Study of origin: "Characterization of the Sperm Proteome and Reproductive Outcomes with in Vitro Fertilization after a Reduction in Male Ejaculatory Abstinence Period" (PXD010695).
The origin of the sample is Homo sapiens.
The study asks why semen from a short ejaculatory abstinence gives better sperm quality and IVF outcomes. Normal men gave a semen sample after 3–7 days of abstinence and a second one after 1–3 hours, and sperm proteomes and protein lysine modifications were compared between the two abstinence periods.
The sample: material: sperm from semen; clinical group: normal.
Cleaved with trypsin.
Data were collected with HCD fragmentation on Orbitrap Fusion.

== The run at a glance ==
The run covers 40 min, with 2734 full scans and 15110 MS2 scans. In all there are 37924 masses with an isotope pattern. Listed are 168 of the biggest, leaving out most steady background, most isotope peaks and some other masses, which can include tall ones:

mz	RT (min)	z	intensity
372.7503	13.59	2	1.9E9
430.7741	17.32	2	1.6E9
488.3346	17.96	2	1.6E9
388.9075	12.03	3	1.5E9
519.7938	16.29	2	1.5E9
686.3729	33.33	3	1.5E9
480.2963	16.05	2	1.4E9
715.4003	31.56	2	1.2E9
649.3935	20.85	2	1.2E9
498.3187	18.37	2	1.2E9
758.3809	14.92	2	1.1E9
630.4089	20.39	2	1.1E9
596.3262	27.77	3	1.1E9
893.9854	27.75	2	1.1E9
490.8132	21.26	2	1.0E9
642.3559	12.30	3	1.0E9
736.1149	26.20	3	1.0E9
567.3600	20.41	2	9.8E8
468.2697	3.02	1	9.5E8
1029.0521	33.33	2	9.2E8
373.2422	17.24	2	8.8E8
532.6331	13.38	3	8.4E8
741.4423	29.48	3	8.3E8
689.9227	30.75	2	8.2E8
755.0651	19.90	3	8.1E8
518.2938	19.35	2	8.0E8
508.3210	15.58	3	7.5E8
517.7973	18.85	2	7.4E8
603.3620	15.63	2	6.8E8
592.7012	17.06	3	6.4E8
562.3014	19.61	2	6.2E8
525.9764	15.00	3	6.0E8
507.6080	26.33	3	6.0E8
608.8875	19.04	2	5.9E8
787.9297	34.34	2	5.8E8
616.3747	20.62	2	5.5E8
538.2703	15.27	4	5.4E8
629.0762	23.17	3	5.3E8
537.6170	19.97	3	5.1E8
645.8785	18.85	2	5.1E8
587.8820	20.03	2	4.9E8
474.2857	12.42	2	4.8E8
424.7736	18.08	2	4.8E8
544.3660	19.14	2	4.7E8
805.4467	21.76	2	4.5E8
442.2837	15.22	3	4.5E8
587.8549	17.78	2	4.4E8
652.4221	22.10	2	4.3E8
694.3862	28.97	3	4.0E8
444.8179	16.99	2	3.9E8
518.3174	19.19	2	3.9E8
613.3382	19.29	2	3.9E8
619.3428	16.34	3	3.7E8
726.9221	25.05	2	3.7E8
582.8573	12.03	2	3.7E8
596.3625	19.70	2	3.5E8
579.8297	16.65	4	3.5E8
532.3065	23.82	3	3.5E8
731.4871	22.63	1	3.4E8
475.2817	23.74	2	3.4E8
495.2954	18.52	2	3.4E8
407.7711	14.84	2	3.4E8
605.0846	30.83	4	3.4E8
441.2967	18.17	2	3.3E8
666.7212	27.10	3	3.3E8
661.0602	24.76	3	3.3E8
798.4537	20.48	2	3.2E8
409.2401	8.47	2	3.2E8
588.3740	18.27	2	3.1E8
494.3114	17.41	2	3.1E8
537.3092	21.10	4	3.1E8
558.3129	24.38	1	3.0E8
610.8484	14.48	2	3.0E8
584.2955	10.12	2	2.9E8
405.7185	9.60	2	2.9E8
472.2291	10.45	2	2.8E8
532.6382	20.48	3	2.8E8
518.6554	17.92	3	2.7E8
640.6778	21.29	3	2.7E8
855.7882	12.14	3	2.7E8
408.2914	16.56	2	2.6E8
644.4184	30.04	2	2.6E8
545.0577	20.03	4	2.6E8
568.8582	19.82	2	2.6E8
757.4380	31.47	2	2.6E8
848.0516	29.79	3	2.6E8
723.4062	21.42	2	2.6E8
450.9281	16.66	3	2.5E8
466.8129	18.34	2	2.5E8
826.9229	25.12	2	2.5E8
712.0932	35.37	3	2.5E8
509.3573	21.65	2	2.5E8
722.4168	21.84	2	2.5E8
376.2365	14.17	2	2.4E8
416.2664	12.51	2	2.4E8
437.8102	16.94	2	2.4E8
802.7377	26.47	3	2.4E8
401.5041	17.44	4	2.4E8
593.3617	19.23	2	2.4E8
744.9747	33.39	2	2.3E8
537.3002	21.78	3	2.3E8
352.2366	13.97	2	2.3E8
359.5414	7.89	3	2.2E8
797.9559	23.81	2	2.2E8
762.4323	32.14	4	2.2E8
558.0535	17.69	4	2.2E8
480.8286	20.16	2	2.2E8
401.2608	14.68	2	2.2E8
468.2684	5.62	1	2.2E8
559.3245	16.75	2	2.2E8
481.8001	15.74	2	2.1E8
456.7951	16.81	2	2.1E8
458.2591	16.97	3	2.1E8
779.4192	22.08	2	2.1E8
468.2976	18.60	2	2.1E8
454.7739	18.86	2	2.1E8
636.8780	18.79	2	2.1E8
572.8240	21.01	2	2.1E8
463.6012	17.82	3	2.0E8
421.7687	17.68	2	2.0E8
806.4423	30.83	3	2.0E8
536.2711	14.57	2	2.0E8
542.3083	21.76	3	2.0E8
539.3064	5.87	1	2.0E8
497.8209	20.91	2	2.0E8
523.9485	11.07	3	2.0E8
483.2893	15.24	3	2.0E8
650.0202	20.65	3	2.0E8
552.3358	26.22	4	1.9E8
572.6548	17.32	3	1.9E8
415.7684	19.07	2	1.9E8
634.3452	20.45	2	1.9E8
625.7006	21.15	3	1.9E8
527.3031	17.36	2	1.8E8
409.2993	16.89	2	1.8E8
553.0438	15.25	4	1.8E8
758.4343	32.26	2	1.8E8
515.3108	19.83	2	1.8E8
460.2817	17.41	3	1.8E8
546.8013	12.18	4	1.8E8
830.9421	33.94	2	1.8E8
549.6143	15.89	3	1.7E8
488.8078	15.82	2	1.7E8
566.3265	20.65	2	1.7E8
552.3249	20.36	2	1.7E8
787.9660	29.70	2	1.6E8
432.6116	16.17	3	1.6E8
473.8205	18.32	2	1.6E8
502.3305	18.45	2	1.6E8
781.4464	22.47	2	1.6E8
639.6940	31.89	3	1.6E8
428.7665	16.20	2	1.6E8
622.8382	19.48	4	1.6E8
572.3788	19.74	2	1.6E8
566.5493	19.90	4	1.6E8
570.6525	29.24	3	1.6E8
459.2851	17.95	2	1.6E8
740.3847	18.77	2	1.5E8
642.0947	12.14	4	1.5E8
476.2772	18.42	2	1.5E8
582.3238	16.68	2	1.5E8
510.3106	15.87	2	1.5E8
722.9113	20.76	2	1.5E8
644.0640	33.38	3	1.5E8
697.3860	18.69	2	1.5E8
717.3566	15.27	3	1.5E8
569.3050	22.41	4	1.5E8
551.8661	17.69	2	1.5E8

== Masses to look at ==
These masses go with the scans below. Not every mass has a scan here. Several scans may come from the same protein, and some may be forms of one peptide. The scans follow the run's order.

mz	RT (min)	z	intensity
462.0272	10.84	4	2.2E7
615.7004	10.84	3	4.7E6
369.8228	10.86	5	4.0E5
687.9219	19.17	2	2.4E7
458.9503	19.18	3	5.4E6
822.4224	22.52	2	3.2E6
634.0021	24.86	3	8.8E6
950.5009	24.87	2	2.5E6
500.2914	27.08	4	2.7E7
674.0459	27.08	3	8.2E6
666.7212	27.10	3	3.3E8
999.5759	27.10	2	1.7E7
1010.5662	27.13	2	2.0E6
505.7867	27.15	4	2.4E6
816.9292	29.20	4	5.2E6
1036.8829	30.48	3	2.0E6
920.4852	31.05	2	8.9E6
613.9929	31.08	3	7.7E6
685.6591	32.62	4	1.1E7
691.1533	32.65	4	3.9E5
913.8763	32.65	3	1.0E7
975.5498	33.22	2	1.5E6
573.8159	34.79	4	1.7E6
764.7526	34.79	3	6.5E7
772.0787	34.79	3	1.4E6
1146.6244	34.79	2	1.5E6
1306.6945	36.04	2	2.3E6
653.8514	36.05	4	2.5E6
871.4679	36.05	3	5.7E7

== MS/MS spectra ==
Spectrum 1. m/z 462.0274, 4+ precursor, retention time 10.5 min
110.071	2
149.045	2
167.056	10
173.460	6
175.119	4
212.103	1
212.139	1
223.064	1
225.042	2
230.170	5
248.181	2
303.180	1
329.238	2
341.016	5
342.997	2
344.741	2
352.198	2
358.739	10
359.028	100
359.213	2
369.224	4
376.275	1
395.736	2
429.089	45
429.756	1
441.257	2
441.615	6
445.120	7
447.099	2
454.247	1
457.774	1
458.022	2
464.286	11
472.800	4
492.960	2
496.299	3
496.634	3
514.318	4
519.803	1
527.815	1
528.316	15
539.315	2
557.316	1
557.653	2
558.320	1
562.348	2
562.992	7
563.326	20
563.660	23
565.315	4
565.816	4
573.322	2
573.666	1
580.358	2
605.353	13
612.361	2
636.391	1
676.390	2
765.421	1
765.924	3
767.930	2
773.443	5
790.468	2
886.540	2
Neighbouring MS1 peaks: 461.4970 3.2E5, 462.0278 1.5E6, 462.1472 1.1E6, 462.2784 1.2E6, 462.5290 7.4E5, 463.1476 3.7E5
Annotated peaks: 175.119 -> y1, 369.224 -> y3, 790.468 -> y7, 395.736 -> y7++, 565.315 -> y10++, 496.299 -> y11+++, 359.213 -> b1, 358.739 -> b2++, 464.286 -> b4++, 528.316 -> b5++, 612.361 -> b7++, 492.960 -> b9+++, 352.198 -> y3-NH3, 605.353 -> y5-NH3, 303.180 -> y5-NH3++, 676.390 -> y6-NH3, 773.443 -> y7-NH3, 519.803 -> b5-NH3++, 457.774 -> p-NH3++++, 230.170 -> whole tag, 458.022 -> p-NH3++++ isotope, 496.634 -> y11+++ isotope, 565.816 -> y10++ isotope
Top hit: [+229.1629]-EK[+229.1629]PNQPAPRPPR (almost certain)
Source protein: UBX domain-containing protein 6 (UBXN6, Q9BZV1)

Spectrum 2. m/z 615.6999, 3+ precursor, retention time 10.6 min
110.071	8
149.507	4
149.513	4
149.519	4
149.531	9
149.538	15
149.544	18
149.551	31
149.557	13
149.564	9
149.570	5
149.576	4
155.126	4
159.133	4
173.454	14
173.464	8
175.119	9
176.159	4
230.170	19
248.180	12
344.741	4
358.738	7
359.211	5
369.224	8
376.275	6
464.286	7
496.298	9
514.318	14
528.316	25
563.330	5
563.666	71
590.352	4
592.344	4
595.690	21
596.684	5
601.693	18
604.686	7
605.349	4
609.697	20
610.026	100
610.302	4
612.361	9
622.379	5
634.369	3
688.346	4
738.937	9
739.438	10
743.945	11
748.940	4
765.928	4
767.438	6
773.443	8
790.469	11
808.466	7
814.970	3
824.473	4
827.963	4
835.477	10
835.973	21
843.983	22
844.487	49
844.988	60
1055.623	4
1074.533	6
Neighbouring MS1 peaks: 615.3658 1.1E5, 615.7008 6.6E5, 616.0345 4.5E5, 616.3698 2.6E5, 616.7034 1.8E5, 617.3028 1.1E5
The same neutral mass as scan 1, in a different charge state and at about the same time. The peaks in common include scan 1's b2++, b4++, b5++, b7++, y1, y3, y7 and y11+++.
Annotated peaks: 175.119 -> y1, 369.224 -> y3, 622.379 -> y5, 790.469 -> y7, 743.945 -> y11++, 496.298 -> y11+++, 359.211 -> b1, 358.738 -> b2++, 464.286 -> b4++, 1055.623 -> b5, 528.316 -> b5++, 612.361 -> b7++, 738.937 -> b9++, 605.349 -> y5-NH3, 773.443 -> y7-NH3, 609.697 -> p-H2O+++, 610.026 -> p-NH3+++, 230.170 -> whole tag, 739.438 -> b9++ isotope
Top hit: [+229.1629]-EK[+229.1629]PNQPAPRPPR (almost certain)
Source protein: UBX domain-containing protein 6 (UBXN6, Q9BZV1)

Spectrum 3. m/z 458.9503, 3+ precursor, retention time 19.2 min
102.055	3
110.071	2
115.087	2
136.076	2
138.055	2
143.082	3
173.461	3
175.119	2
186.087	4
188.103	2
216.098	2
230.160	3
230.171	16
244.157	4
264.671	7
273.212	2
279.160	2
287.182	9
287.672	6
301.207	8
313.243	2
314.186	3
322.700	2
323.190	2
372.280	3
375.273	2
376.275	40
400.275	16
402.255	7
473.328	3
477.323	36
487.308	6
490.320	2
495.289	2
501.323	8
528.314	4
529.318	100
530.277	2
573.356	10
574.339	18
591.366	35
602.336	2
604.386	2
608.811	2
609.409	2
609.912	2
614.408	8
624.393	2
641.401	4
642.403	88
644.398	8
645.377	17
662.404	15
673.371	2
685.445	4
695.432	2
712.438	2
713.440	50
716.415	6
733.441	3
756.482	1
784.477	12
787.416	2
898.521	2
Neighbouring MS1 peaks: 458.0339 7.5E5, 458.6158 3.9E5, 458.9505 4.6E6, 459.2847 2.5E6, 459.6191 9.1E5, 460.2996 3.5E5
Annotated peaks: 376.275 -> y1, 477.323 -> y2, 591.366 -> y3, 662.404 -> y4, 733.441 -> y5, 301.207 -> b1, 400.275 -> b2, 529.318 -> b3, 642.403 -> b4, 713.440 -> b5, 784.477 -> b6, 898.521 -> b7, 230.160 -> y2-H2O++, 573.356 -> y3-H2O, 574.339 -> y3-NH3, 287.182 -> y3-H2O++, 287.672 -> y3-NH3++, 644.398 -> y4-H2O, 645.377 -> y4-NH3, 322.700 -> y4-H2O++, 323.190 -> y4-NH3++, 716.415 -> y5-NH3, 624.393 -> b4-H2O, 695.432 -> b5-H2O, 273.212 -> a1, 372.280 -> a2, 501.323 -> a3, 614.408 -> a4, 685.445 -> a5, 756.482 -> a6, 115.087 -> int AA-CO, 143.082 -> int AA, 186.087 -> int AN, 188.103 -> int NT-CO, 216.098 -> int NT, 102.055 -> E immonium, 230.171 -> whole tag
Top hit: [+229.1629]-AVELAANTK[+229.1629] (almost certain)
Source protein: Transketolase (TKT, P29401)

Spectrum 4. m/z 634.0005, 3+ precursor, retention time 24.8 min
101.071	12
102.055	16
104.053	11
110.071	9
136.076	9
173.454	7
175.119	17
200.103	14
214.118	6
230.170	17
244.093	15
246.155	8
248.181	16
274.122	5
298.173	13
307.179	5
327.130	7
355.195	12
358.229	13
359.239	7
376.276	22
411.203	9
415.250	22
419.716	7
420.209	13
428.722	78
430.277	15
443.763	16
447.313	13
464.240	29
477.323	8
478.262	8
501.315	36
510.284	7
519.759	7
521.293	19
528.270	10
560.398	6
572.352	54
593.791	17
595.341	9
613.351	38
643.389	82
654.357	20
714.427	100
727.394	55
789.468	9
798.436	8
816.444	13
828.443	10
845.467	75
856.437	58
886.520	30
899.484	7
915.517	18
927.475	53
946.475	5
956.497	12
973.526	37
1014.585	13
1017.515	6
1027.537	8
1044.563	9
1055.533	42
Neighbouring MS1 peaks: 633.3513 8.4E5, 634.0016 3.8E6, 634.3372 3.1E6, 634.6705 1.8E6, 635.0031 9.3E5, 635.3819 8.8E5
Annotated peaks: 175.119 -> y1, 246.155 -> y2, 359.239 -> y3, 430.277 -> y4, 501.315 -> y5, 572.352 -> y6, 643.389 -> y7, 714.427 -> y8, 845.467 -> y9, 973.526 -> y10, 1044.563 -> y11, 358.229 -> b1, 415.250 -> b2, 613.351 -> b4, 727.394 -> b5, 856.437 -> b6, 927.475 -> b7, 1055.533 -> b8, 828.443 -> y9-NH3, 956.497 -> y10-NH3, 1027.537 -> y11-NH3, 595.341 -> b4-H2O, 899.484 -> a7, 200.103 -> int AQ, 214.118 -> int AAA, 244.093 -> int NE, 274.122 -> int MAA, 101.071 -> Q immonium, 102.055 -> E immonium, 104.053 -> M immonium, 230.170 -> whole tag
Top hit: [+229.1629]-QGPTNEAQMAAAAALAR (almost certain)
Source protein: UBX domain-containing protein 6 (UBXN6, Q9BZV1)

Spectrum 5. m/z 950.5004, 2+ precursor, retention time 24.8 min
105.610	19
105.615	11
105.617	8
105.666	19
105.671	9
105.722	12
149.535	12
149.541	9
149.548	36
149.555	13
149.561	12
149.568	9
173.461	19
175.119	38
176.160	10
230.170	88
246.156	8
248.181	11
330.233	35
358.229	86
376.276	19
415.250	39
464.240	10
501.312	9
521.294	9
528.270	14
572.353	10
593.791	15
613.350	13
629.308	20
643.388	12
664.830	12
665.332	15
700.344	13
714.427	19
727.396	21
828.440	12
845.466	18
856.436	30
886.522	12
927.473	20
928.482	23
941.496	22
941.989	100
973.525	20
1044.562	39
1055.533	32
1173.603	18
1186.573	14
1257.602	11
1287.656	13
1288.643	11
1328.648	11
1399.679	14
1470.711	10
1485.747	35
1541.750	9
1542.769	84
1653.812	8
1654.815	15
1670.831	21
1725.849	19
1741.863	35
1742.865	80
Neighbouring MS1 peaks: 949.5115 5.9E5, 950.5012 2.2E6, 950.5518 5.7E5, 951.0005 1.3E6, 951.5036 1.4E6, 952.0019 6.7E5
The same neutral mass as scan 4, at another charge and at about the same time. The peaks in common include that scan's y2, y5, y6, y7, y8, y9, y10 and y11.
Annotated peaks: 175.119 -> y1, 246.156 -> y2, 501.312 -> y5, 572.353 -> y6, 643.388 -> y7, 714.427 -> y8, 845.466 -> y9, 973.525 -> y10, 1044.562 -> y11, 1173.603 -> y12, 1287.656 -> y13, 1485.747 -> y15, 1542.769 -> y16, 358.229 -> b1, 415.250 -> b2, 613.350 -> b4, 727.396 -> b5, 856.436 -> b6, 927.473 -> b7, 1055.533 -> b8, 1186.573 -> b9, 1257.602 -> b10, 1328.648 -> b11, 1399.679 -> b12, 1470.711 -> b13, 1541.750 -> b14, 828.440 -> y9-NH3, 330.233 -> a1, 941.496 -> p-H2O++, 941.989 -> p-NH3++, 230.170 -> whole tag, 928.482 -> b7 isotope
Top hit: [+229.1629]-QGPTNEAQMAAAAALAR (almost certain)
Source protein: UBX domain-containing protein 6 (UBXN6, Q9BZV1)

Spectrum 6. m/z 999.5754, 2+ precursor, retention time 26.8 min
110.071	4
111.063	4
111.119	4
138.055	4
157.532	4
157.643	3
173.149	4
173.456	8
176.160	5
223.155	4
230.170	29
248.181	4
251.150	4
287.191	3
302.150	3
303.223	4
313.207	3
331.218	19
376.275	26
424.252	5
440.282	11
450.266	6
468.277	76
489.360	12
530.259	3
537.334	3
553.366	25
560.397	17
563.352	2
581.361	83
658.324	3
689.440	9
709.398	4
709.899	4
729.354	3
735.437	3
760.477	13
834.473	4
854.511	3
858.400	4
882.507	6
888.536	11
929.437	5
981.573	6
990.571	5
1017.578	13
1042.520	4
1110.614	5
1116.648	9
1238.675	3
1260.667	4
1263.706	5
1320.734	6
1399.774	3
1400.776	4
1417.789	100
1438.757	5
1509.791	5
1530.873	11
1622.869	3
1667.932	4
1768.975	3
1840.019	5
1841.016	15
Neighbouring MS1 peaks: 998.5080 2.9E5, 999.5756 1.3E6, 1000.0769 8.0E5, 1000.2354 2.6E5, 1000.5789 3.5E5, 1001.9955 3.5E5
Annotated peaks: 376.275 -> y1, 489.360 -> y2, 560.397 -> y3, 689.440 -> y4, 760.477 -> y5, 888.536 -> y6, 1017.578 -> y7, 1116.648 -> y8, 1263.706 -> y9, 1320.734 -> y10, 1417.789 -> y11, 709.398 -> y11++, 1530.873 -> y12, 1667.932 -> y13, 834.473 -> y13++, 331.218 -> b1, 468.277 -> b2, 581.361 -> b3, 735.437 -> b5, 882.507 -> b6, 981.573 -> b7, 1110.614 -> b8, 1238.675 -> b9, 1438.757 -> b11, 1509.791 -> b12, 1622.869 -> b13, 1399.774 -> y11-H2O, 450.266 -> b2-H2O, 563.352 -> b3-H2O, 303.223 -> a1, 440.282 -> a2, 553.366 -> a3, 854.511 -> a6, 990.571 -> p-H2O++, 223.155 -> int HL-CO, 251.150 -> int HL, 302.150 -> int PGF, 530.259 -> int PGFVE, 658.324 -> int PGFVEQ, 110.071 -> H immonium, 230.170 -> whole tag, 709.899 -> y11++ isotope, 1400.776 -> y11-H2O isotope
Top hit: [+229.1629]-THLPGFVEQAEALK[+229.1629] (almost certain)
Source protein: Peroxiredoxin-5, mitochondrial (PRDX5, P30044)

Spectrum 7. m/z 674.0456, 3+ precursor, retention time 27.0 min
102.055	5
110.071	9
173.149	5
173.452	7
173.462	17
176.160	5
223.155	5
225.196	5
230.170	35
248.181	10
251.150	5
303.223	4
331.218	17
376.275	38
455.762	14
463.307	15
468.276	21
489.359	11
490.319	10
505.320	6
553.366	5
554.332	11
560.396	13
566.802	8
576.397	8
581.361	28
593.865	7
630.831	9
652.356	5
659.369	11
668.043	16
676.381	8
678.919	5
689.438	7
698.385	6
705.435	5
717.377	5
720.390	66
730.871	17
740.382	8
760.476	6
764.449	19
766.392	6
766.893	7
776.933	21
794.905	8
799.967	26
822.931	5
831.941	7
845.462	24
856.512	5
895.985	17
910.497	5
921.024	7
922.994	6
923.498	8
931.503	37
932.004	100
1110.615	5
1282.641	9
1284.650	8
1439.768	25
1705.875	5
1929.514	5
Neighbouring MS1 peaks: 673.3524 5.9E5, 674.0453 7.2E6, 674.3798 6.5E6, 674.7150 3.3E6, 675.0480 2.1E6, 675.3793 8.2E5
Against scan 6, this peptide measures about 21.98 Da heavier. Recurring here: that scan's b1, b2, b3, y1, y2, y3, y4 and y5. Shifted by that mass, divided by the ion's charge: that scan's y11 to 1439.768, y11++ to 720.390, y13++ to 845.462.
Annotated peaks: 376.275 -> y1, 489.359 -> y2, 560.396 -> y3, 689.438 -> y4, 760.476 -> y5, 1439.768 -> y11, 720.390 -> y11++, 776.933 -> y12++, 845.462 -> y13++, 331.218 -> b1, 468.276 -> b2, 581.361 -> b3, 566.802 -> b8++, 630.831 -> b9++, 730.871 -> b11++, 766.392 -> b12++, 822.931 -> b13++, 303.223 -> a1, 553.366 -> a3, 668.043 -> p-H2O+++, 223.155 -> int HL-CO, 251.150 -> int HL, 102.055 -> E immonium, 110.071 -> H immonium, 230.170 -> whole tag, 766.893 -> b12++ isotope
Top hit: [+229.1629]-THLPGFVEQAEALK[+229.1629] + a sodium ion in place of a proton (+21.982 Da) (site open) (highly likely)
Source protein: Peroxiredoxin-5, mitochondrial (PRDX5, P30044)

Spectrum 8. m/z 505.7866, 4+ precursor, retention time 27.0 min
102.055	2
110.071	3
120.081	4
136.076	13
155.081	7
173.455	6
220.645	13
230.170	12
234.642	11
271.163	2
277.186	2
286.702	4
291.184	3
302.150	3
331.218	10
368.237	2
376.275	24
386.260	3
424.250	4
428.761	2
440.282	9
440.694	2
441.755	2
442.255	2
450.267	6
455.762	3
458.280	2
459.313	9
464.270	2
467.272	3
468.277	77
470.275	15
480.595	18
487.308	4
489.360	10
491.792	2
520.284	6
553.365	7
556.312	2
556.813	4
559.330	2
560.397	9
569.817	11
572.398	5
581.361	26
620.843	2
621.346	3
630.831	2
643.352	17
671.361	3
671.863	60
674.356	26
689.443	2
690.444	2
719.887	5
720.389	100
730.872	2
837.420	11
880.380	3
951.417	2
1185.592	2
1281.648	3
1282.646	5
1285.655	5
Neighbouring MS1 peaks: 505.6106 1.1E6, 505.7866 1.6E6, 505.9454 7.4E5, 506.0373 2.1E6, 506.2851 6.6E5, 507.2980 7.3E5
The same neutral mass as scan 7, in a different charge state and at about the same time. Recurring here: scan 7's b3, b9++, b11++, y1, y2, y3, y4 and y11++.
Annotated peaks: 376.275 -> y1, 489.360 -> y2, 560.397 -> y3, 689.443 -> y4, 520.284 -> y7++, 569.817 -> y8++, 643.352 -> y9++, 671.863 -> y10++, 720.389 -> y11++, 331.218 -> b1, 468.277 -> b2, 234.642 -> b2++, 581.361 -> b3, 291.184 -> b3++, 441.755 -> b6++, 630.831 -> b9++, 730.872 -> b11++, 450.267 -> b2-H2O, 440.282 -> a2, 553.365 -> a3, 155.081 -> int PG, 302.150 -> int PGF, 102.055 -> E immonium, 110.071 -> H immonium, 120.081 -> F immonium, 230.170 -> whole tag, 442.255 -> b6++ isotope
Top hit: [+229.1629]-THLPGFVEQAEALK[+229.1629], carrying a sodium ion in place of a proton (+21.982 Da) at an undetermined site (highly likely)
Source protein: Peroxiredoxin-5, mitochondrial (PRDX5, P30044)

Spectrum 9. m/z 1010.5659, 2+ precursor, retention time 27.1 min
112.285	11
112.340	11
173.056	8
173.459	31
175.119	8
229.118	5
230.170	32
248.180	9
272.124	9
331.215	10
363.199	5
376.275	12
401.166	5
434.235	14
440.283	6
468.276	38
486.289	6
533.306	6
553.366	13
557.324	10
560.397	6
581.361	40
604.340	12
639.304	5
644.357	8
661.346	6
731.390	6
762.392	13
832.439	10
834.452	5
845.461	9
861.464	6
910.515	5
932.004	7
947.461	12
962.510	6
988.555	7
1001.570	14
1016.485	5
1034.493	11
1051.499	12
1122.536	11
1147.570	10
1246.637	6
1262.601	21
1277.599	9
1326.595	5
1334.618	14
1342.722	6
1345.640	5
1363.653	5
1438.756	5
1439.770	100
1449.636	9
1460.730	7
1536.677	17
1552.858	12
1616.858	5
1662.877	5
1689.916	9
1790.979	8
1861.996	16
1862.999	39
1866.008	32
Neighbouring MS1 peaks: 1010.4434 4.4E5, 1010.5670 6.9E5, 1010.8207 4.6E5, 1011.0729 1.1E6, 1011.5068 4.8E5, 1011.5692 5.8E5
Annotated peaks: 376.275 -> y1, 560.397 -> y3, 1342.722 -> y10, 1439.770 -> y11, 1552.858 -> y12, 1689.916 -> y13, 845.461 -> y13++, 331.215 -> b1, 468.276 -> b2, 581.361 -> b3, 1460.730 -> b11, 440.283 -> a2, 553.366 -> a3, 272.124 -> int AEA, 230.170 -> whole tag
Top hit: [+229.1629]-THLPGFVEQAEALK[+229.1629] with a sodium ion in place of a proton (+21.982 Da) (unlocalised) (about even)
Source protein: Peroxiredoxin-5, mitochondrial (PRDX5, P30044), if the peptide is right

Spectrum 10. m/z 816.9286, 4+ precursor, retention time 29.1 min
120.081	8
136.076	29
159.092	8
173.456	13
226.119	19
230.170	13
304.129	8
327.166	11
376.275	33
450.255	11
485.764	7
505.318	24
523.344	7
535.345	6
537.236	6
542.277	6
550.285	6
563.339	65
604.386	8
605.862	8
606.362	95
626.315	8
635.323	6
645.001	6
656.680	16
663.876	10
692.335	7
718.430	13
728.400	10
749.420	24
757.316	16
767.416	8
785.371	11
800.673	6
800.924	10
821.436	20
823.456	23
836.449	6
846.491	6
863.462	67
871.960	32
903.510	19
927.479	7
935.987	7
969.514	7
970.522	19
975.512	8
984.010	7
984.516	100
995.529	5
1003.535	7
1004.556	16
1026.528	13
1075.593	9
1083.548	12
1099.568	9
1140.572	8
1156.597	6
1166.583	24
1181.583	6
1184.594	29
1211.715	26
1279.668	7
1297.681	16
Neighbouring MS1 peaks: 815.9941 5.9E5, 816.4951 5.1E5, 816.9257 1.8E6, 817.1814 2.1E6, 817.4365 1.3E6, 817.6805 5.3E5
Annotated peaks: 376.275 -> y1, 1211.715 -> y6, 606.362 -> y6++, 663.876 -> y7++, 728.400 -> y8++, 821.436 -> y9++, 871.960 -> y10++, 935.987 -> y11++, 984.516 -> y12++, 656.680 -> y12+++, 450.255 -> b2, 563.339 -> b3, 749.420 -> b4, 863.462 -> b5, 1026.528 -> b6, 1083.548 -> b7, 1184.594 -> b8, 1297.681 -> b9, 927.479 -> y11-NH3++, 975.512 -> y12-H2O++, 1166.583 -> b8-H2O, 1279.668 -> b9-H2O, 535.345 -> a3, 1156.597 -> a8, 226.119 -> int PQ, 327.166 -> int PQT, 757.316 -> int PQTWED, 836.449 -> int PHEK[+229.1629]D, 136.076 -> Y immonium, 159.092 -> W immonium, 230.170 -> whole tag
Top hit: [+229.1629]-GYIWNYGTLPQTWEDPHEK[+229.1629]DK[+229.1629] (almost certain)
Source protein: Inorganic pyrophosphatase 2, mitochondrial (PPA2, Q9H2U2)

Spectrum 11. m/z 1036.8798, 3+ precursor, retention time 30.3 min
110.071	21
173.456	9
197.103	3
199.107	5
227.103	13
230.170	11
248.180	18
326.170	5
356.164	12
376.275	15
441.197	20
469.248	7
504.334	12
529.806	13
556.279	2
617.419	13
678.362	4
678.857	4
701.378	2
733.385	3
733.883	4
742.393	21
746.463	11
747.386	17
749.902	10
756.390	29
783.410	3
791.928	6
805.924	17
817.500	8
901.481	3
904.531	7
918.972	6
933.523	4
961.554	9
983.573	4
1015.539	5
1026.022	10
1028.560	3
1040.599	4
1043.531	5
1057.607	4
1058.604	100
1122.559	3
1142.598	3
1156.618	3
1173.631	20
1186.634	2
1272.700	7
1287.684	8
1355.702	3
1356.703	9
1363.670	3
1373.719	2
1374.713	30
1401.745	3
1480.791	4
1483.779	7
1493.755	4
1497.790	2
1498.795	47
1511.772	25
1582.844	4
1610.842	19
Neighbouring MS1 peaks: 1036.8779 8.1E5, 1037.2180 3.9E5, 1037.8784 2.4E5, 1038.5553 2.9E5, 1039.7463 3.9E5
Annotated peaks: -
Top hit: unknown

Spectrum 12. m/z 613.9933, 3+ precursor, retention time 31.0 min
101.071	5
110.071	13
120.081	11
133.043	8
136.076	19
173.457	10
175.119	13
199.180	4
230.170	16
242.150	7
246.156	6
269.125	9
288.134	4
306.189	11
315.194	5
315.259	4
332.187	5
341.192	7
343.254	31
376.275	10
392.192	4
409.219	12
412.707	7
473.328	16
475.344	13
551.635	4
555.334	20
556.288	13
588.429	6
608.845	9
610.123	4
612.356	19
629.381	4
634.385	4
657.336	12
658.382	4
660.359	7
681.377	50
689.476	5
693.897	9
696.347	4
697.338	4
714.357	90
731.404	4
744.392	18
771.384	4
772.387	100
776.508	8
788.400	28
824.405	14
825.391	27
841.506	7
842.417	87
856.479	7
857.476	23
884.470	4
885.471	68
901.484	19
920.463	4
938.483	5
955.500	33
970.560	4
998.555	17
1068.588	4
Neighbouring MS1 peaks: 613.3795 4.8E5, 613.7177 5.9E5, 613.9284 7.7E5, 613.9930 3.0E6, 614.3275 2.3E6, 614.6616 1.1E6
Annotated peaks: 175.119 -> y1, 246.156 -> y2, 409.219 -> y3, 556.288 -> y4, 657.336 -> y5, 714.357 -> y6, 842.417 -> y7, 955.500 -> y8, 1068.588 -> y9, 343.254 -> b1, 555.334 -> b3, 612.356 -> b4, 772.387 -> b5, 885.471 -> b6, 998.555 -> b7, 392.192 -> y3-NH3, 696.347 -> y6-H2O, 824.405 -> y7-H2O, 825.391 -> y7-NH3, 412.707 -> y7-H2O++, 315.259 -> a1, 744.392 -> a5, 857.476 -> a6, 970.560 -> a7, 242.150 -> int LQ, 101.071 -> Q immonium, 120.081 -> F immonium, 133.043 -> C(cam) immonium, 136.076 -> Y immonium, 230.170 -> whole tag
Top hit: [+229.1629]-LPDGC[+57.0215]LLQGTFYAR (almost certain)
Source protein: UBX domain-containing protein 6 (UBXN6, Q9BZV1)
Probable co-eluting peptide: [+229.1629]-SQIDDLYSTIK[+229.1629]V, charge 3, m/z 614.02; its peaks: 475.344 -> y2, 588.429 -> y3, 689.476 -> y4, 776.508 -> y5, 788.400 -> b5, 901.484 -> b6

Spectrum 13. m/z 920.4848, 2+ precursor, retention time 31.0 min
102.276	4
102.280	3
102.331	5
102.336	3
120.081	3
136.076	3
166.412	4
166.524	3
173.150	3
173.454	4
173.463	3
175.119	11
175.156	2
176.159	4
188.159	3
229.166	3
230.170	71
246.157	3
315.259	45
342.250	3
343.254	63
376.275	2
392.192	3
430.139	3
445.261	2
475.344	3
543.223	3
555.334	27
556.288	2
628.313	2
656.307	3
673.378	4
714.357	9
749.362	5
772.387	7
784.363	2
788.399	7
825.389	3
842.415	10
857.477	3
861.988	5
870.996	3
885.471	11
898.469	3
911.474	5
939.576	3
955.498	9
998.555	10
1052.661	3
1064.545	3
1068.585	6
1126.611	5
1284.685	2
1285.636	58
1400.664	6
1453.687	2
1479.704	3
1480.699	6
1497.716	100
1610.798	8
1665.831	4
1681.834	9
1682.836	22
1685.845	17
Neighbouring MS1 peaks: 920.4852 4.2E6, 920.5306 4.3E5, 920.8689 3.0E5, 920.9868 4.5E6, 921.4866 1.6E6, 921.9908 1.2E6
The same neutral mass as scan 12, at another charge and at about the same time. Shared peaks include that scan's b7, y1, y2, y4, y6, y7, y8 and y9.
Annotated peaks: 175.119 -> y1, 246.157 -> y2, 556.288 -> y4, 714.357 -> y6, 842.415 -> y7, 955.498 -> y8, 1068.585 -> y9, 1285.636 -> y11, 1400.664 -> y12, 1497.716 -> y13, 749.362 -> y13++, 343.254 -> b1, 555.334 -> b3, 772.387 -> b5, 885.471 -> b6, 998.555 -> b7, 1126.611 -> b8, 1284.685 -> b10, 392.192 -> y3-NH3, 825.389 -> y7-NH3, 1479.704 -> y13-H2O, 1480.699 -> y13-NH3, 315.259 -> a1, 857.477 -> a6, 911.474 -> p-H2O++, 430.139 -> int PDGC[+57.0215], 543.223 -> int PDGC[+57.0215]L, 656.307 -> int PDGC[+57.0215]LL, 120.081 -> F immonium, 136.076 -> Y immonium, 230.170 -> whole tag
Top hit: [+229.1629]-LPDGC[+57.0215]LLQGTFYAR (almost certain)
Source protein: UBX domain-containing protein 6 (UBXN6, Q9BZV1)
Probable co-eluting peptide: [+229.1629]-SQIDDLYSTIK[+229.1629]V, charge 2, m/z 920.53; its peaks: 445.261 -> b2, 475.344 -> y2, 788.399 -> b5, 939.576 -> y6, 1052.661 -> y7, 1064.545 -> b7

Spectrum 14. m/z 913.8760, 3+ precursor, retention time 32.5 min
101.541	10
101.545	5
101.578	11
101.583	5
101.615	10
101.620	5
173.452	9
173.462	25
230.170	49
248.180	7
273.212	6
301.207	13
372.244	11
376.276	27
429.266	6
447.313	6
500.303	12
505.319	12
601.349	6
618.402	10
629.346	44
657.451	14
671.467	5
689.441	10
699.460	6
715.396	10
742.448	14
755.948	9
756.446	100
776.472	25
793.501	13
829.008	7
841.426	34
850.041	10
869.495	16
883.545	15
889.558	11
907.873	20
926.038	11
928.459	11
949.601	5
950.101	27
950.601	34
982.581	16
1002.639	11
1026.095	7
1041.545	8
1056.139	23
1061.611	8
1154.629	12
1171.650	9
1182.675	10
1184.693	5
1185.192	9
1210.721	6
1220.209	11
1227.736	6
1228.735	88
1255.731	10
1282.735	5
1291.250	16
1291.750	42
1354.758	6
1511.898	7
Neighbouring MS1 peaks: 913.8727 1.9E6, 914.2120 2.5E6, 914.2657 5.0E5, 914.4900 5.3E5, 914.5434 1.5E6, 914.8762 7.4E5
Annotated peaks: 376.276 -> y1, 505.319 -> y2, 618.402 -> y3, 689.441 -> y4, 776.472 -> y5, 889.558 -> y6, 1002.639 -> y7, 1228.735 -> y9, 793.501 -> y10++, 850.041 -> y11++, 950.101 -> y13++, 1056.139 -> y15++, 1184.693 -> y18++, 1220.209 -> y19++, 301.207 -> b1, 372.244 -> b2, 429.266 -> b3, 500.303 -> b4, 629.346 -> b5, 841.426 -> b7, 928.459 -> b8, 1041.545 -> b9, 1154.629 -> b10, 1511.898 -> b11, 756.446 -> b11++, 869.495 -> b13++, 926.038 -> b14++, 982.581 -> b15++, 1026.095 -> b16++, 1061.611 -> b17++, 1182.675 -> b19++, 1210.721 -> y9-H2O, 273.212 -> a1, 601.349 -> a5, 907.873 -> p-H2O+++, 671.467 -> int SILK[+229.1629], 883.545 -> int PDSILK[+229.1629], 230.170 -> whole tag, 950.601 -> y13++ isotope, 1185.192 -> y18++ isotope
Top hit: [+229.1629]-AAGAEPDSILK[+229.1629]PELLSAIEK[+229.1629] (almost certain)
Source protein: UBX domain-containing protein 6 (UBXN6, Q9BZV1)

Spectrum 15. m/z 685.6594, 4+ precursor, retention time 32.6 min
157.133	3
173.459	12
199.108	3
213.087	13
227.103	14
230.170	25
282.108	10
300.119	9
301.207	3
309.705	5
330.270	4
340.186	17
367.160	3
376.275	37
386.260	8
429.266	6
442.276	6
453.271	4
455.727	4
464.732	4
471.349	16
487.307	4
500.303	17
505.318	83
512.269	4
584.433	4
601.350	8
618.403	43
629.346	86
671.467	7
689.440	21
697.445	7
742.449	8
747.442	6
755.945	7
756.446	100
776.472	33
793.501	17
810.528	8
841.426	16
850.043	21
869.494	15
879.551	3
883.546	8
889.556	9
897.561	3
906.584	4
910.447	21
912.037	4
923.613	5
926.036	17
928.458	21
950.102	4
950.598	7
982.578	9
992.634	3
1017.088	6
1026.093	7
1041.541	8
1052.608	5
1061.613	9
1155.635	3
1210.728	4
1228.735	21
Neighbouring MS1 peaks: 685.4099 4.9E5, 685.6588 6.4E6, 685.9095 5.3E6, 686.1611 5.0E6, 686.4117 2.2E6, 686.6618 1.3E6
Same neutral mass as scan 14, at another charge and at about the same time. Shared peaks include scan 14's y3, y4, y5, y6, y9, y10++, y11++ and y13++.
Annotated peaks: 376.275 -> y1, 505.318 -> y2, 618.403 -> y3, 309.705 -> y3++, 689.440 -> y4, 776.472 -> y5, 889.556 -> y6, 1228.735 -> y9, 793.501 -> y10++, 850.043 -> y11++, 906.584 -> y12++, 950.102 -> y13++, 747.442 -> y16+++, 301.207 -> b1, 429.266 -> b3, 500.303 -> b4, 629.346 -> b5, 841.426 -> b7, 928.458 -> b8, 1041.541 -> b9, 756.446 -> b11++, 869.494 -> b13++, 926.036 -> b14++, 982.578 -> b15++, 1026.093 -> b16++, 1061.613 -> b17++, 487.307 -> y2-H2O, 1210.728 -> y9-H2O, 910.447 -> b8-H2O, 1017.088 -> b16-H2O++, 1052.608 -> b17-H2O++, 601.350 -> a5, 199.108 -> int EP-CO, 213.087 -> int PD, 227.103 -> int EP, 282.108 -> int PDS-H2O, 300.119 -> int PDS, 340.186 -> int PEL, 453.271 -> int PELL, 471.349 -> int LK[+229.1629], 584.433 -> int ILK[+229.1629], 671.467 -> int SILK[+229.1629], 697.445 -> int LK[+229.1629]PE, 883.546 -> int PDSILK[+229.1629], 230.170 -> whole tag, 950.598 -> y13++ isotope
Top hit: [+229.1629]-AAGAEPDSILK[+229.1629]PELLSAIEK[+229.1629] (almost certain)
Source protein: UBX domain-containing protein 6 (UBXN6, Q9BZV1)

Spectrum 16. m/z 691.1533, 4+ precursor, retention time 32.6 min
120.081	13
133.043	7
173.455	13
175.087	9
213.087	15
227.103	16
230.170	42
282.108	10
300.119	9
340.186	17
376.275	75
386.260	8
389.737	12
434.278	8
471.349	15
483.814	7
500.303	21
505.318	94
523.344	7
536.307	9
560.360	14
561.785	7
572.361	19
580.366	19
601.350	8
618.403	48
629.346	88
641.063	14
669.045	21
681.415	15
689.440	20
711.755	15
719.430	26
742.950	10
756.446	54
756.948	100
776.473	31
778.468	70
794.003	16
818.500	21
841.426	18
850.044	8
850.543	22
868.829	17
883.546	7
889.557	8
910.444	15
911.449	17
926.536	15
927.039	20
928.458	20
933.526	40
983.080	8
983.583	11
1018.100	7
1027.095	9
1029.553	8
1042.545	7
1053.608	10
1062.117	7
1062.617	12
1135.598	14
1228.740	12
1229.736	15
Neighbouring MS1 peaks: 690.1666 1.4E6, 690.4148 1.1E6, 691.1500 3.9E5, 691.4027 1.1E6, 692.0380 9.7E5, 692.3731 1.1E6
Relative to scan 15, the neutral mass is about 21.98 Da heavier. The peaks in common include that scan's b8, b11++, y1, y2, y3, y4, y5 and y6.
Annotated peaks: 376.275 -> y1, 505.318 -> y2, 618.403 -> y3, 689.440 -> y4, 776.473 -> y5, 889.557 -> y6, 641.063 -> y13+++, 711.755 -> y15+++, 500.303 -> b4, 629.346 -> b5, 841.426 -> b7, 928.458 -> b8, 756.446 -> b11++, 910.444 -> b8-H2O, 601.350 -> a5, 282.108 -> int PDS-H2O, 300.119 -> int PDS, 719.430 -> int LK[+229.1629]PE[+21.9819], 883.546 -> int PDSILK[+229.1629], 230.170 -> whole tag, 911.449 -> b8-H2O isotope
Top hit: [+229.1629]-AAGAEPDSILK[+229.1629]PELLSAIEK[+229.1629] plus a sodium ion in place of a proton (+21.982 Da), site not determined (highly likely)
Source protein: UBX domain-containing protein 6 (UBXN6, Q9BZV1)

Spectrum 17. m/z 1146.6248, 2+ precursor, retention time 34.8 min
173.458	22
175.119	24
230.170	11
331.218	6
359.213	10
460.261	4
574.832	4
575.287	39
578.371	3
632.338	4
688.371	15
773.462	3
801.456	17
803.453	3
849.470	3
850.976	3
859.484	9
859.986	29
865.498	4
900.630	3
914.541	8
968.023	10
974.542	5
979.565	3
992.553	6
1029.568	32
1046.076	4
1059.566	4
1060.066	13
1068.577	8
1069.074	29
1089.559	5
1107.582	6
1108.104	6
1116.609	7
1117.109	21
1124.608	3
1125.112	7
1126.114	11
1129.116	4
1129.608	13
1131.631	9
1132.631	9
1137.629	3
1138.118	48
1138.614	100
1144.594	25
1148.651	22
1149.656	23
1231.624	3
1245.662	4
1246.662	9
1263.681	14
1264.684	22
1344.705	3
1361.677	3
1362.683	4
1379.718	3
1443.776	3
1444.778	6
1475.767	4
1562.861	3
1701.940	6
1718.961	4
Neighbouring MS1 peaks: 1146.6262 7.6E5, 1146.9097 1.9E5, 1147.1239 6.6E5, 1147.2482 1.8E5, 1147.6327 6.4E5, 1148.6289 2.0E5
Annotated peaks: 175.119 -> y1, 331.218 -> y2, 849.470 -> y7, 1148.651 -> y10, 574.832 -> y10++, 1263.681 -> y11, 632.338 -> y11++, 859.484 -> y15++, 359.213 -> b1, 460.261 -> b2, 575.287 -> b3, 688.371 -> b4, 801.456 -> b5, 914.541 -> b6, 1029.568 -> b7, 1144.594 -> b8, 1231.624 -> b9, 1344.705 -> b10, 1443.776 -> b11, 1059.566 -> b17++, 1131.631 -> y10-NH3, 1245.662 -> y11-H2O, 1246.662 -> y11-NH3, 1361.677 -> y12-NH3, 850.976 -> y15-NH3++, 773.462 -> a5, 1137.629 -> p-H2O++, 1138.118 -> p-NH3++, 230.170 -> whole tag, 1132.631 -> y10-NH3 isotope, 1138.614 -> p-NH3++ isotope, 1149.656 -> y10 isotope, 1264.684 -> y11 isotope, 1362.683 -> y12-NH3 isotope
Top hit: [+229.1629]-ETDLLLDDSLVSIFGNRR (almost certain)
Source protein: Peroxiredoxin-5, mitochondrial (PRDX5, P30044)

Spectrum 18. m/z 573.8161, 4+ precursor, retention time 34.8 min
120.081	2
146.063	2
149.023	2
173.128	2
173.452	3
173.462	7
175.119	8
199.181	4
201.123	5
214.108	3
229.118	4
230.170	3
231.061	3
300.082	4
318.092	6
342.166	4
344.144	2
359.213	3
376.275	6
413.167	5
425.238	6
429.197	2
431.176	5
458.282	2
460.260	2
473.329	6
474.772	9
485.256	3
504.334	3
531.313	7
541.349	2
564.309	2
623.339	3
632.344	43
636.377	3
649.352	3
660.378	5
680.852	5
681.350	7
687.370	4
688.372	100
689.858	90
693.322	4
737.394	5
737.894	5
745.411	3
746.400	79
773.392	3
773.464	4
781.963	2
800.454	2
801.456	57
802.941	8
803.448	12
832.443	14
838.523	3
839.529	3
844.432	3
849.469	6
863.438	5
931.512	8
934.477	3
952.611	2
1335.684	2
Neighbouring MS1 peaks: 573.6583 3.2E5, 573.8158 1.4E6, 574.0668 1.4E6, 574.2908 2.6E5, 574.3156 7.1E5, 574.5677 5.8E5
Same neutral mass as scan 17, in a different charge state and at about the same time. The peaks in common include scan 17's b1, b2, b4, b5, y1, y7 and y11++.
Annotated peaks: 175.119 -> y1, 649.352 -> y5, 849.469 -> y7, 425.238 -> y7++, 474.772 -> y8++, 531.313 -> y9++, 632.344 -> y11++, 689.858 -> y12++, 746.400 -> y13++, 802.941 -> y14++, 359.213 -> b1, 460.260 -> b2, 688.372 -> b4, 801.456 -> b5, 485.256 -> y4-NH3, 745.411 -> y6-NH3, 832.443 -> y7-NH3, 931.512 -> y8-NH3, 623.339 -> y11-H2O++, 680.852 -> y12-H2O++, 681.350 -> y12-NH3++, 737.394 -> y13-H2O++, 660.378 -> a4, 773.464 -> a5, 173.128 -> int SL-CO, 201.123 -> int SL, 229.118 -> int DL, 231.061 -> int DD, 300.082 -> int DDS-H2O, 318.092 -> int DDS, 344.144 -> int LDD, 431.176 -> int LDDS, 120.081 -> F immonium, 230.170 -> whole tag, 737.894 -> y13-H2O++ isotope, 803.448 -> y14++ isotope
Top hit: [+229.1629]-ETDLLLDDSLVSIFGNRR (almost certain)
Source protein: Peroxiredoxin-5, mitochondrial (PRDX5, P30044)

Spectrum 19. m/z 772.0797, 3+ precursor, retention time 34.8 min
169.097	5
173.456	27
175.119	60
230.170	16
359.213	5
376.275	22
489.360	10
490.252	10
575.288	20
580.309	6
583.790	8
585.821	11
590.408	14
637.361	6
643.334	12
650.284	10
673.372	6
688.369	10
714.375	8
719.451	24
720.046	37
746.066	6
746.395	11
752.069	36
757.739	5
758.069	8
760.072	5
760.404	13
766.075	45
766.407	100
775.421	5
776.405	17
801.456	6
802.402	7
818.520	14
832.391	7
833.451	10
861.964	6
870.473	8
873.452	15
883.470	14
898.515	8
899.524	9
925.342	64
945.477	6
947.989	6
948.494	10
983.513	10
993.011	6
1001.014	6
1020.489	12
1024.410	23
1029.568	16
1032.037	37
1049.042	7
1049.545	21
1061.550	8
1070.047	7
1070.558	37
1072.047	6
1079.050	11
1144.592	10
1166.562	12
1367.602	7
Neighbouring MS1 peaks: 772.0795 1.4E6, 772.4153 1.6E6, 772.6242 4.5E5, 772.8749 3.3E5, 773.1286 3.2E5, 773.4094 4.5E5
Annotated peaks: -
Top hit: no peptide assigned

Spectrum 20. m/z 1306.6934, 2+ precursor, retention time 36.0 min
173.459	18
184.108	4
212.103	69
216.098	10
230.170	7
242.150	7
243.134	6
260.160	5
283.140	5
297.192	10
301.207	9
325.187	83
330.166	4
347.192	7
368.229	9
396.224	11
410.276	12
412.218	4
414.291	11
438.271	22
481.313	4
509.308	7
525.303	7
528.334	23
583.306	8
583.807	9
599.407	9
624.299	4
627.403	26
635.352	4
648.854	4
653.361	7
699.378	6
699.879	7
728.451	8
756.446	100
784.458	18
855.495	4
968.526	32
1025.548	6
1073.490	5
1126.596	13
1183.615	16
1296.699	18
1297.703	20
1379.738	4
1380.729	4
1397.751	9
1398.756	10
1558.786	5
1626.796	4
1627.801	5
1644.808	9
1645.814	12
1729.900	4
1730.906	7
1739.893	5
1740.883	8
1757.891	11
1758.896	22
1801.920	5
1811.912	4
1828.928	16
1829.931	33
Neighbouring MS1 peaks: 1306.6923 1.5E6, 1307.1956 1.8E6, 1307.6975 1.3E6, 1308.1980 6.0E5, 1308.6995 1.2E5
Annotated peaks: 260.160 -> y2, 347.192 -> y3, 784.458 -> y7, 855.495 -> y8, 301.207 -> b1, 414.291 -> b2, 528.334 -> b3, 627.403 -> b4, 756.446 -> b5, 968.526 -> b7, 1025.548 -> b8, 1126.596 -> b9, 1183.615 -> b10, 1296.699 -> b11, 1397.751 -> b12, 1644.808 -> b14, 1757.891 -> b15, 1828.928 -> b16, 242.150 -> y2-H2O, 243.134 -> y2-NH3, 330.166 -> y3-NH3, 1379.738 -> b12-H2O, 1380.729 -> b12-NH3, 1626.796 -> b14-H2O, 1739.893 -> b15-H2O, 1811.912 -> b16-NH3, 599.407 -> a4, 728.451 -> a5, 1729.900 -> a15, 184.108 -> int PN-CO, 212.103 -> int PN, 216.098 -> int SQ, 283.140 -> int APN, 325.187 -> int PNI, 396.224 -> int LAPN, 438.271 -> int PNII, 525.303 -> int PNIIS, 653.361 -> int PNIISQ, 230.170 -> whole tag, 1297.703 -> b11 isotope, 1398.756 -> b12 isotope, 1627.801 -> b14-H2O isotope, 1645.814 -> b14 isotope, 1730.906 -> a15 isotope, 1740.883 -> b15-H2O isotope, 1758.896 -> b15 isotope, 1829.931 -> b16 isotope
Top hit: [+229.1629]-ALNVEPDGTGLTC[+57.0215]SLAPNIISQL (almost certain)
Source protein: Peroxiredoxin-5, mitochondrial (PRDX5, P30044)

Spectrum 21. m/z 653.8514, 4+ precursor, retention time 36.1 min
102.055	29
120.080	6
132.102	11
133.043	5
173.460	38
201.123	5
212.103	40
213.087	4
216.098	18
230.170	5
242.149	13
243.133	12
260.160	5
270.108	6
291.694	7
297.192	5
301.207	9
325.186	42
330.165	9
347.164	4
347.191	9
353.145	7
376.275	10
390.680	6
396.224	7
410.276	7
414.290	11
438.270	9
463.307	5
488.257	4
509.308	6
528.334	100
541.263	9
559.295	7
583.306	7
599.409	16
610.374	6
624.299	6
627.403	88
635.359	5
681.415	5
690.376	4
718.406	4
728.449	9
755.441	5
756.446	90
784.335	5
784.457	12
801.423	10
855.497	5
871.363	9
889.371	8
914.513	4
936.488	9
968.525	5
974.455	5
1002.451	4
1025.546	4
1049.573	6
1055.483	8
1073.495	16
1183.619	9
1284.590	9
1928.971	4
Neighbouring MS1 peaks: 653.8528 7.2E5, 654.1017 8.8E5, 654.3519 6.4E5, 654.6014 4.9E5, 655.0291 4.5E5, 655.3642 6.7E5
Same neutral mass as scan 20, in a different charge state and at about the same time. The peaks in common include that scan's b5, b7, b8, b10, y2, y3, y7 and y8.
Annotated peaks: 132.102 -> y1, 260.160 -> y2, 347.191 -> y3, 784.457 -> y7, 855.497 -> y8, 301.207 -> b1, 414.290 -> b2, 528.334 -> b3, 627.403 -> b4, 756.446 -> b5, 968.525 -> b7, 1025.546 -> b8, 1183.619 -> b10, 242.149 -> y2-H2O, 243.133 -> y2-NH3, 330.165 -> y3-NH3, 610.374 -> b4-NH3, 599.409 -> a4, 728.449 -> a5, 201.123 -> int SL, 212.103 -> int PN, 213.087 -> int PD, 216.098 -> int SQ, 270.108 -> int PDG, 325.186 -> int PNI, 396.224 -> int LAPN, 438.270 -> int PNII, 541.263 -> int PDGTGL, 102.055 -> E immonium, 133.043 -> C(cam) immonium, 230.170 -> whole tag
Top hit: [+229.1629]-ALNVEPDGTGLTC[+57.0215]SLAPNIISQL (almost certain)
Source protein: Peroxiredoxin-5, mitochondrial (PRDX5, P30044)

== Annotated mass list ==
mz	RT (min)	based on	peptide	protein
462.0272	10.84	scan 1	[+229.1629]-EK[+229.1629]PNQPAPRPPR	UBXN6
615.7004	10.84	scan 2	[+229.1629]-EK[+229.1629]PNQPAPRPPR	UBXN6
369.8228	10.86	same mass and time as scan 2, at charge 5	[+229.1629]-EK[+229.1629]PNQPAPRPPR	UBXN6
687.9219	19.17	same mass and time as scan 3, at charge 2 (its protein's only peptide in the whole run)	[+229.1629]-AVELAANTK[+229.1629]	TKT (rests on one peptide)
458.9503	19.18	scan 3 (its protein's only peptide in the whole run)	[+229.1629]-AVELAANTK[+229.1629]	TKT (rests on one peptide)
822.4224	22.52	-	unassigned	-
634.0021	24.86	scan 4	[+229.1629]-QGPTNEAQMAAAAALAR	UBXN6
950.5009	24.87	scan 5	[+229.1629]-QGPTNEAQMAAAAALAR	UBXN6
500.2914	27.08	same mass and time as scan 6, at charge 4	[+229.1629]-THLPGFVEQAEALK[+229.1629]	PRDX5
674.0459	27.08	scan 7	[+229.1629]-THLPGFVEQAEALK[+229.1629] plus a sodium ion in place of a proton (+21.982 Da), site not determined	PRDX5
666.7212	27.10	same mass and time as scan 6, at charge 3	[+229.1629]-THLPGFVEQAEALK[+229.1629]	PRDX5
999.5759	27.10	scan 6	[+229.1629]-THLPGFVEQAEALK[+229.1629]	PRDX5
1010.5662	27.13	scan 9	[+229.1629]-THLPGFVEQAEALK[+229.1629] plus a sodium ion in place of a proton (+21.982 Da), site not determined (only a guess)	PRDX5, if the peptide is right
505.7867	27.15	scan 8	[+229.1629]-THLPGFVEQAEALK[+229.1629] and a sodium ion in place of a proton (+21.982 Da), position not fixed by the fragments	PRDX5
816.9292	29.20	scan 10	[+229.1629]-GYIWNYGTLPQTWEDPHEK[+229.1629]DK[+229.1629]	PPA2
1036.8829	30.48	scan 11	unassigned	-
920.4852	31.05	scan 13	[+229.1629]-LPDGC[+57.0215]LLQGTFYAR	UBXN6
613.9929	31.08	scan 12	[+229.1629]-LPDGC[+57.0215]LLQGTFYAR	UBXN6
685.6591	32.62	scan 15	[+229.1629]-AAGAEPDSILK[+229.1629]PELLSAIEK[+229.1629]	UBXN6
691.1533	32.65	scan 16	[+229.1629]-AAGAEPDSILK[+229.1629]PELLSAIEK[+229.1629], carrying a sodium ion in place of a proton (+21.982 Da) at an undetermined site	UBXN6
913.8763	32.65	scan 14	[+229.1629]-AAGAEPDSILK[+229.1629]PELLSAIEK[+229.1629]	UBXN6
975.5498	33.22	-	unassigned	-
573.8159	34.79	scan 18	[+229.1629]-ETDLLLDDSLVSIFGNRR	PRDX5
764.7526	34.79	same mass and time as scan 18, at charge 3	[+229.1629]-ETDLLLDDSLVSIFGNRR	PRDX5
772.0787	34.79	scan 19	unassigned	-
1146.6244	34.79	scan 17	[+229.1629]-ETDLLLDDSLVSIFGNRR	PRDX5
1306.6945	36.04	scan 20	[+229.1629]-ALNVEPDGTGLTC[+57.0215]SLAPNIISQL	PRDX5
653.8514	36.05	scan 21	[+229.1629]-ALNVEPDGTGLTC[+57.0215]SLAPNIISQL	PRDX5
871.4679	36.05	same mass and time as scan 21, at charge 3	[+229.1629]-ALNVEPDGTGLTC[+57.0215]SLAPNIISQL	PRDX5

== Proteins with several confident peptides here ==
- Scans 1, 2, 4, 5, 12, 13, 14, 15 and 16: 4 peptides of UBX domain-containing protein 6 (UBXN6, Q9BZV1). These scans cover residues 34-62, 343-356 and 420-439 of its 441 residues.
- Scans 6, 7, 8, 17, 18, 20 and 21: 3 peptides of Peroxiredoxin-5, mitochondrial (PRDX5, P30044). These scans cover residues 103-116, 160-177 and 192-214 of its 214 residues. Scan 9 may belong here too.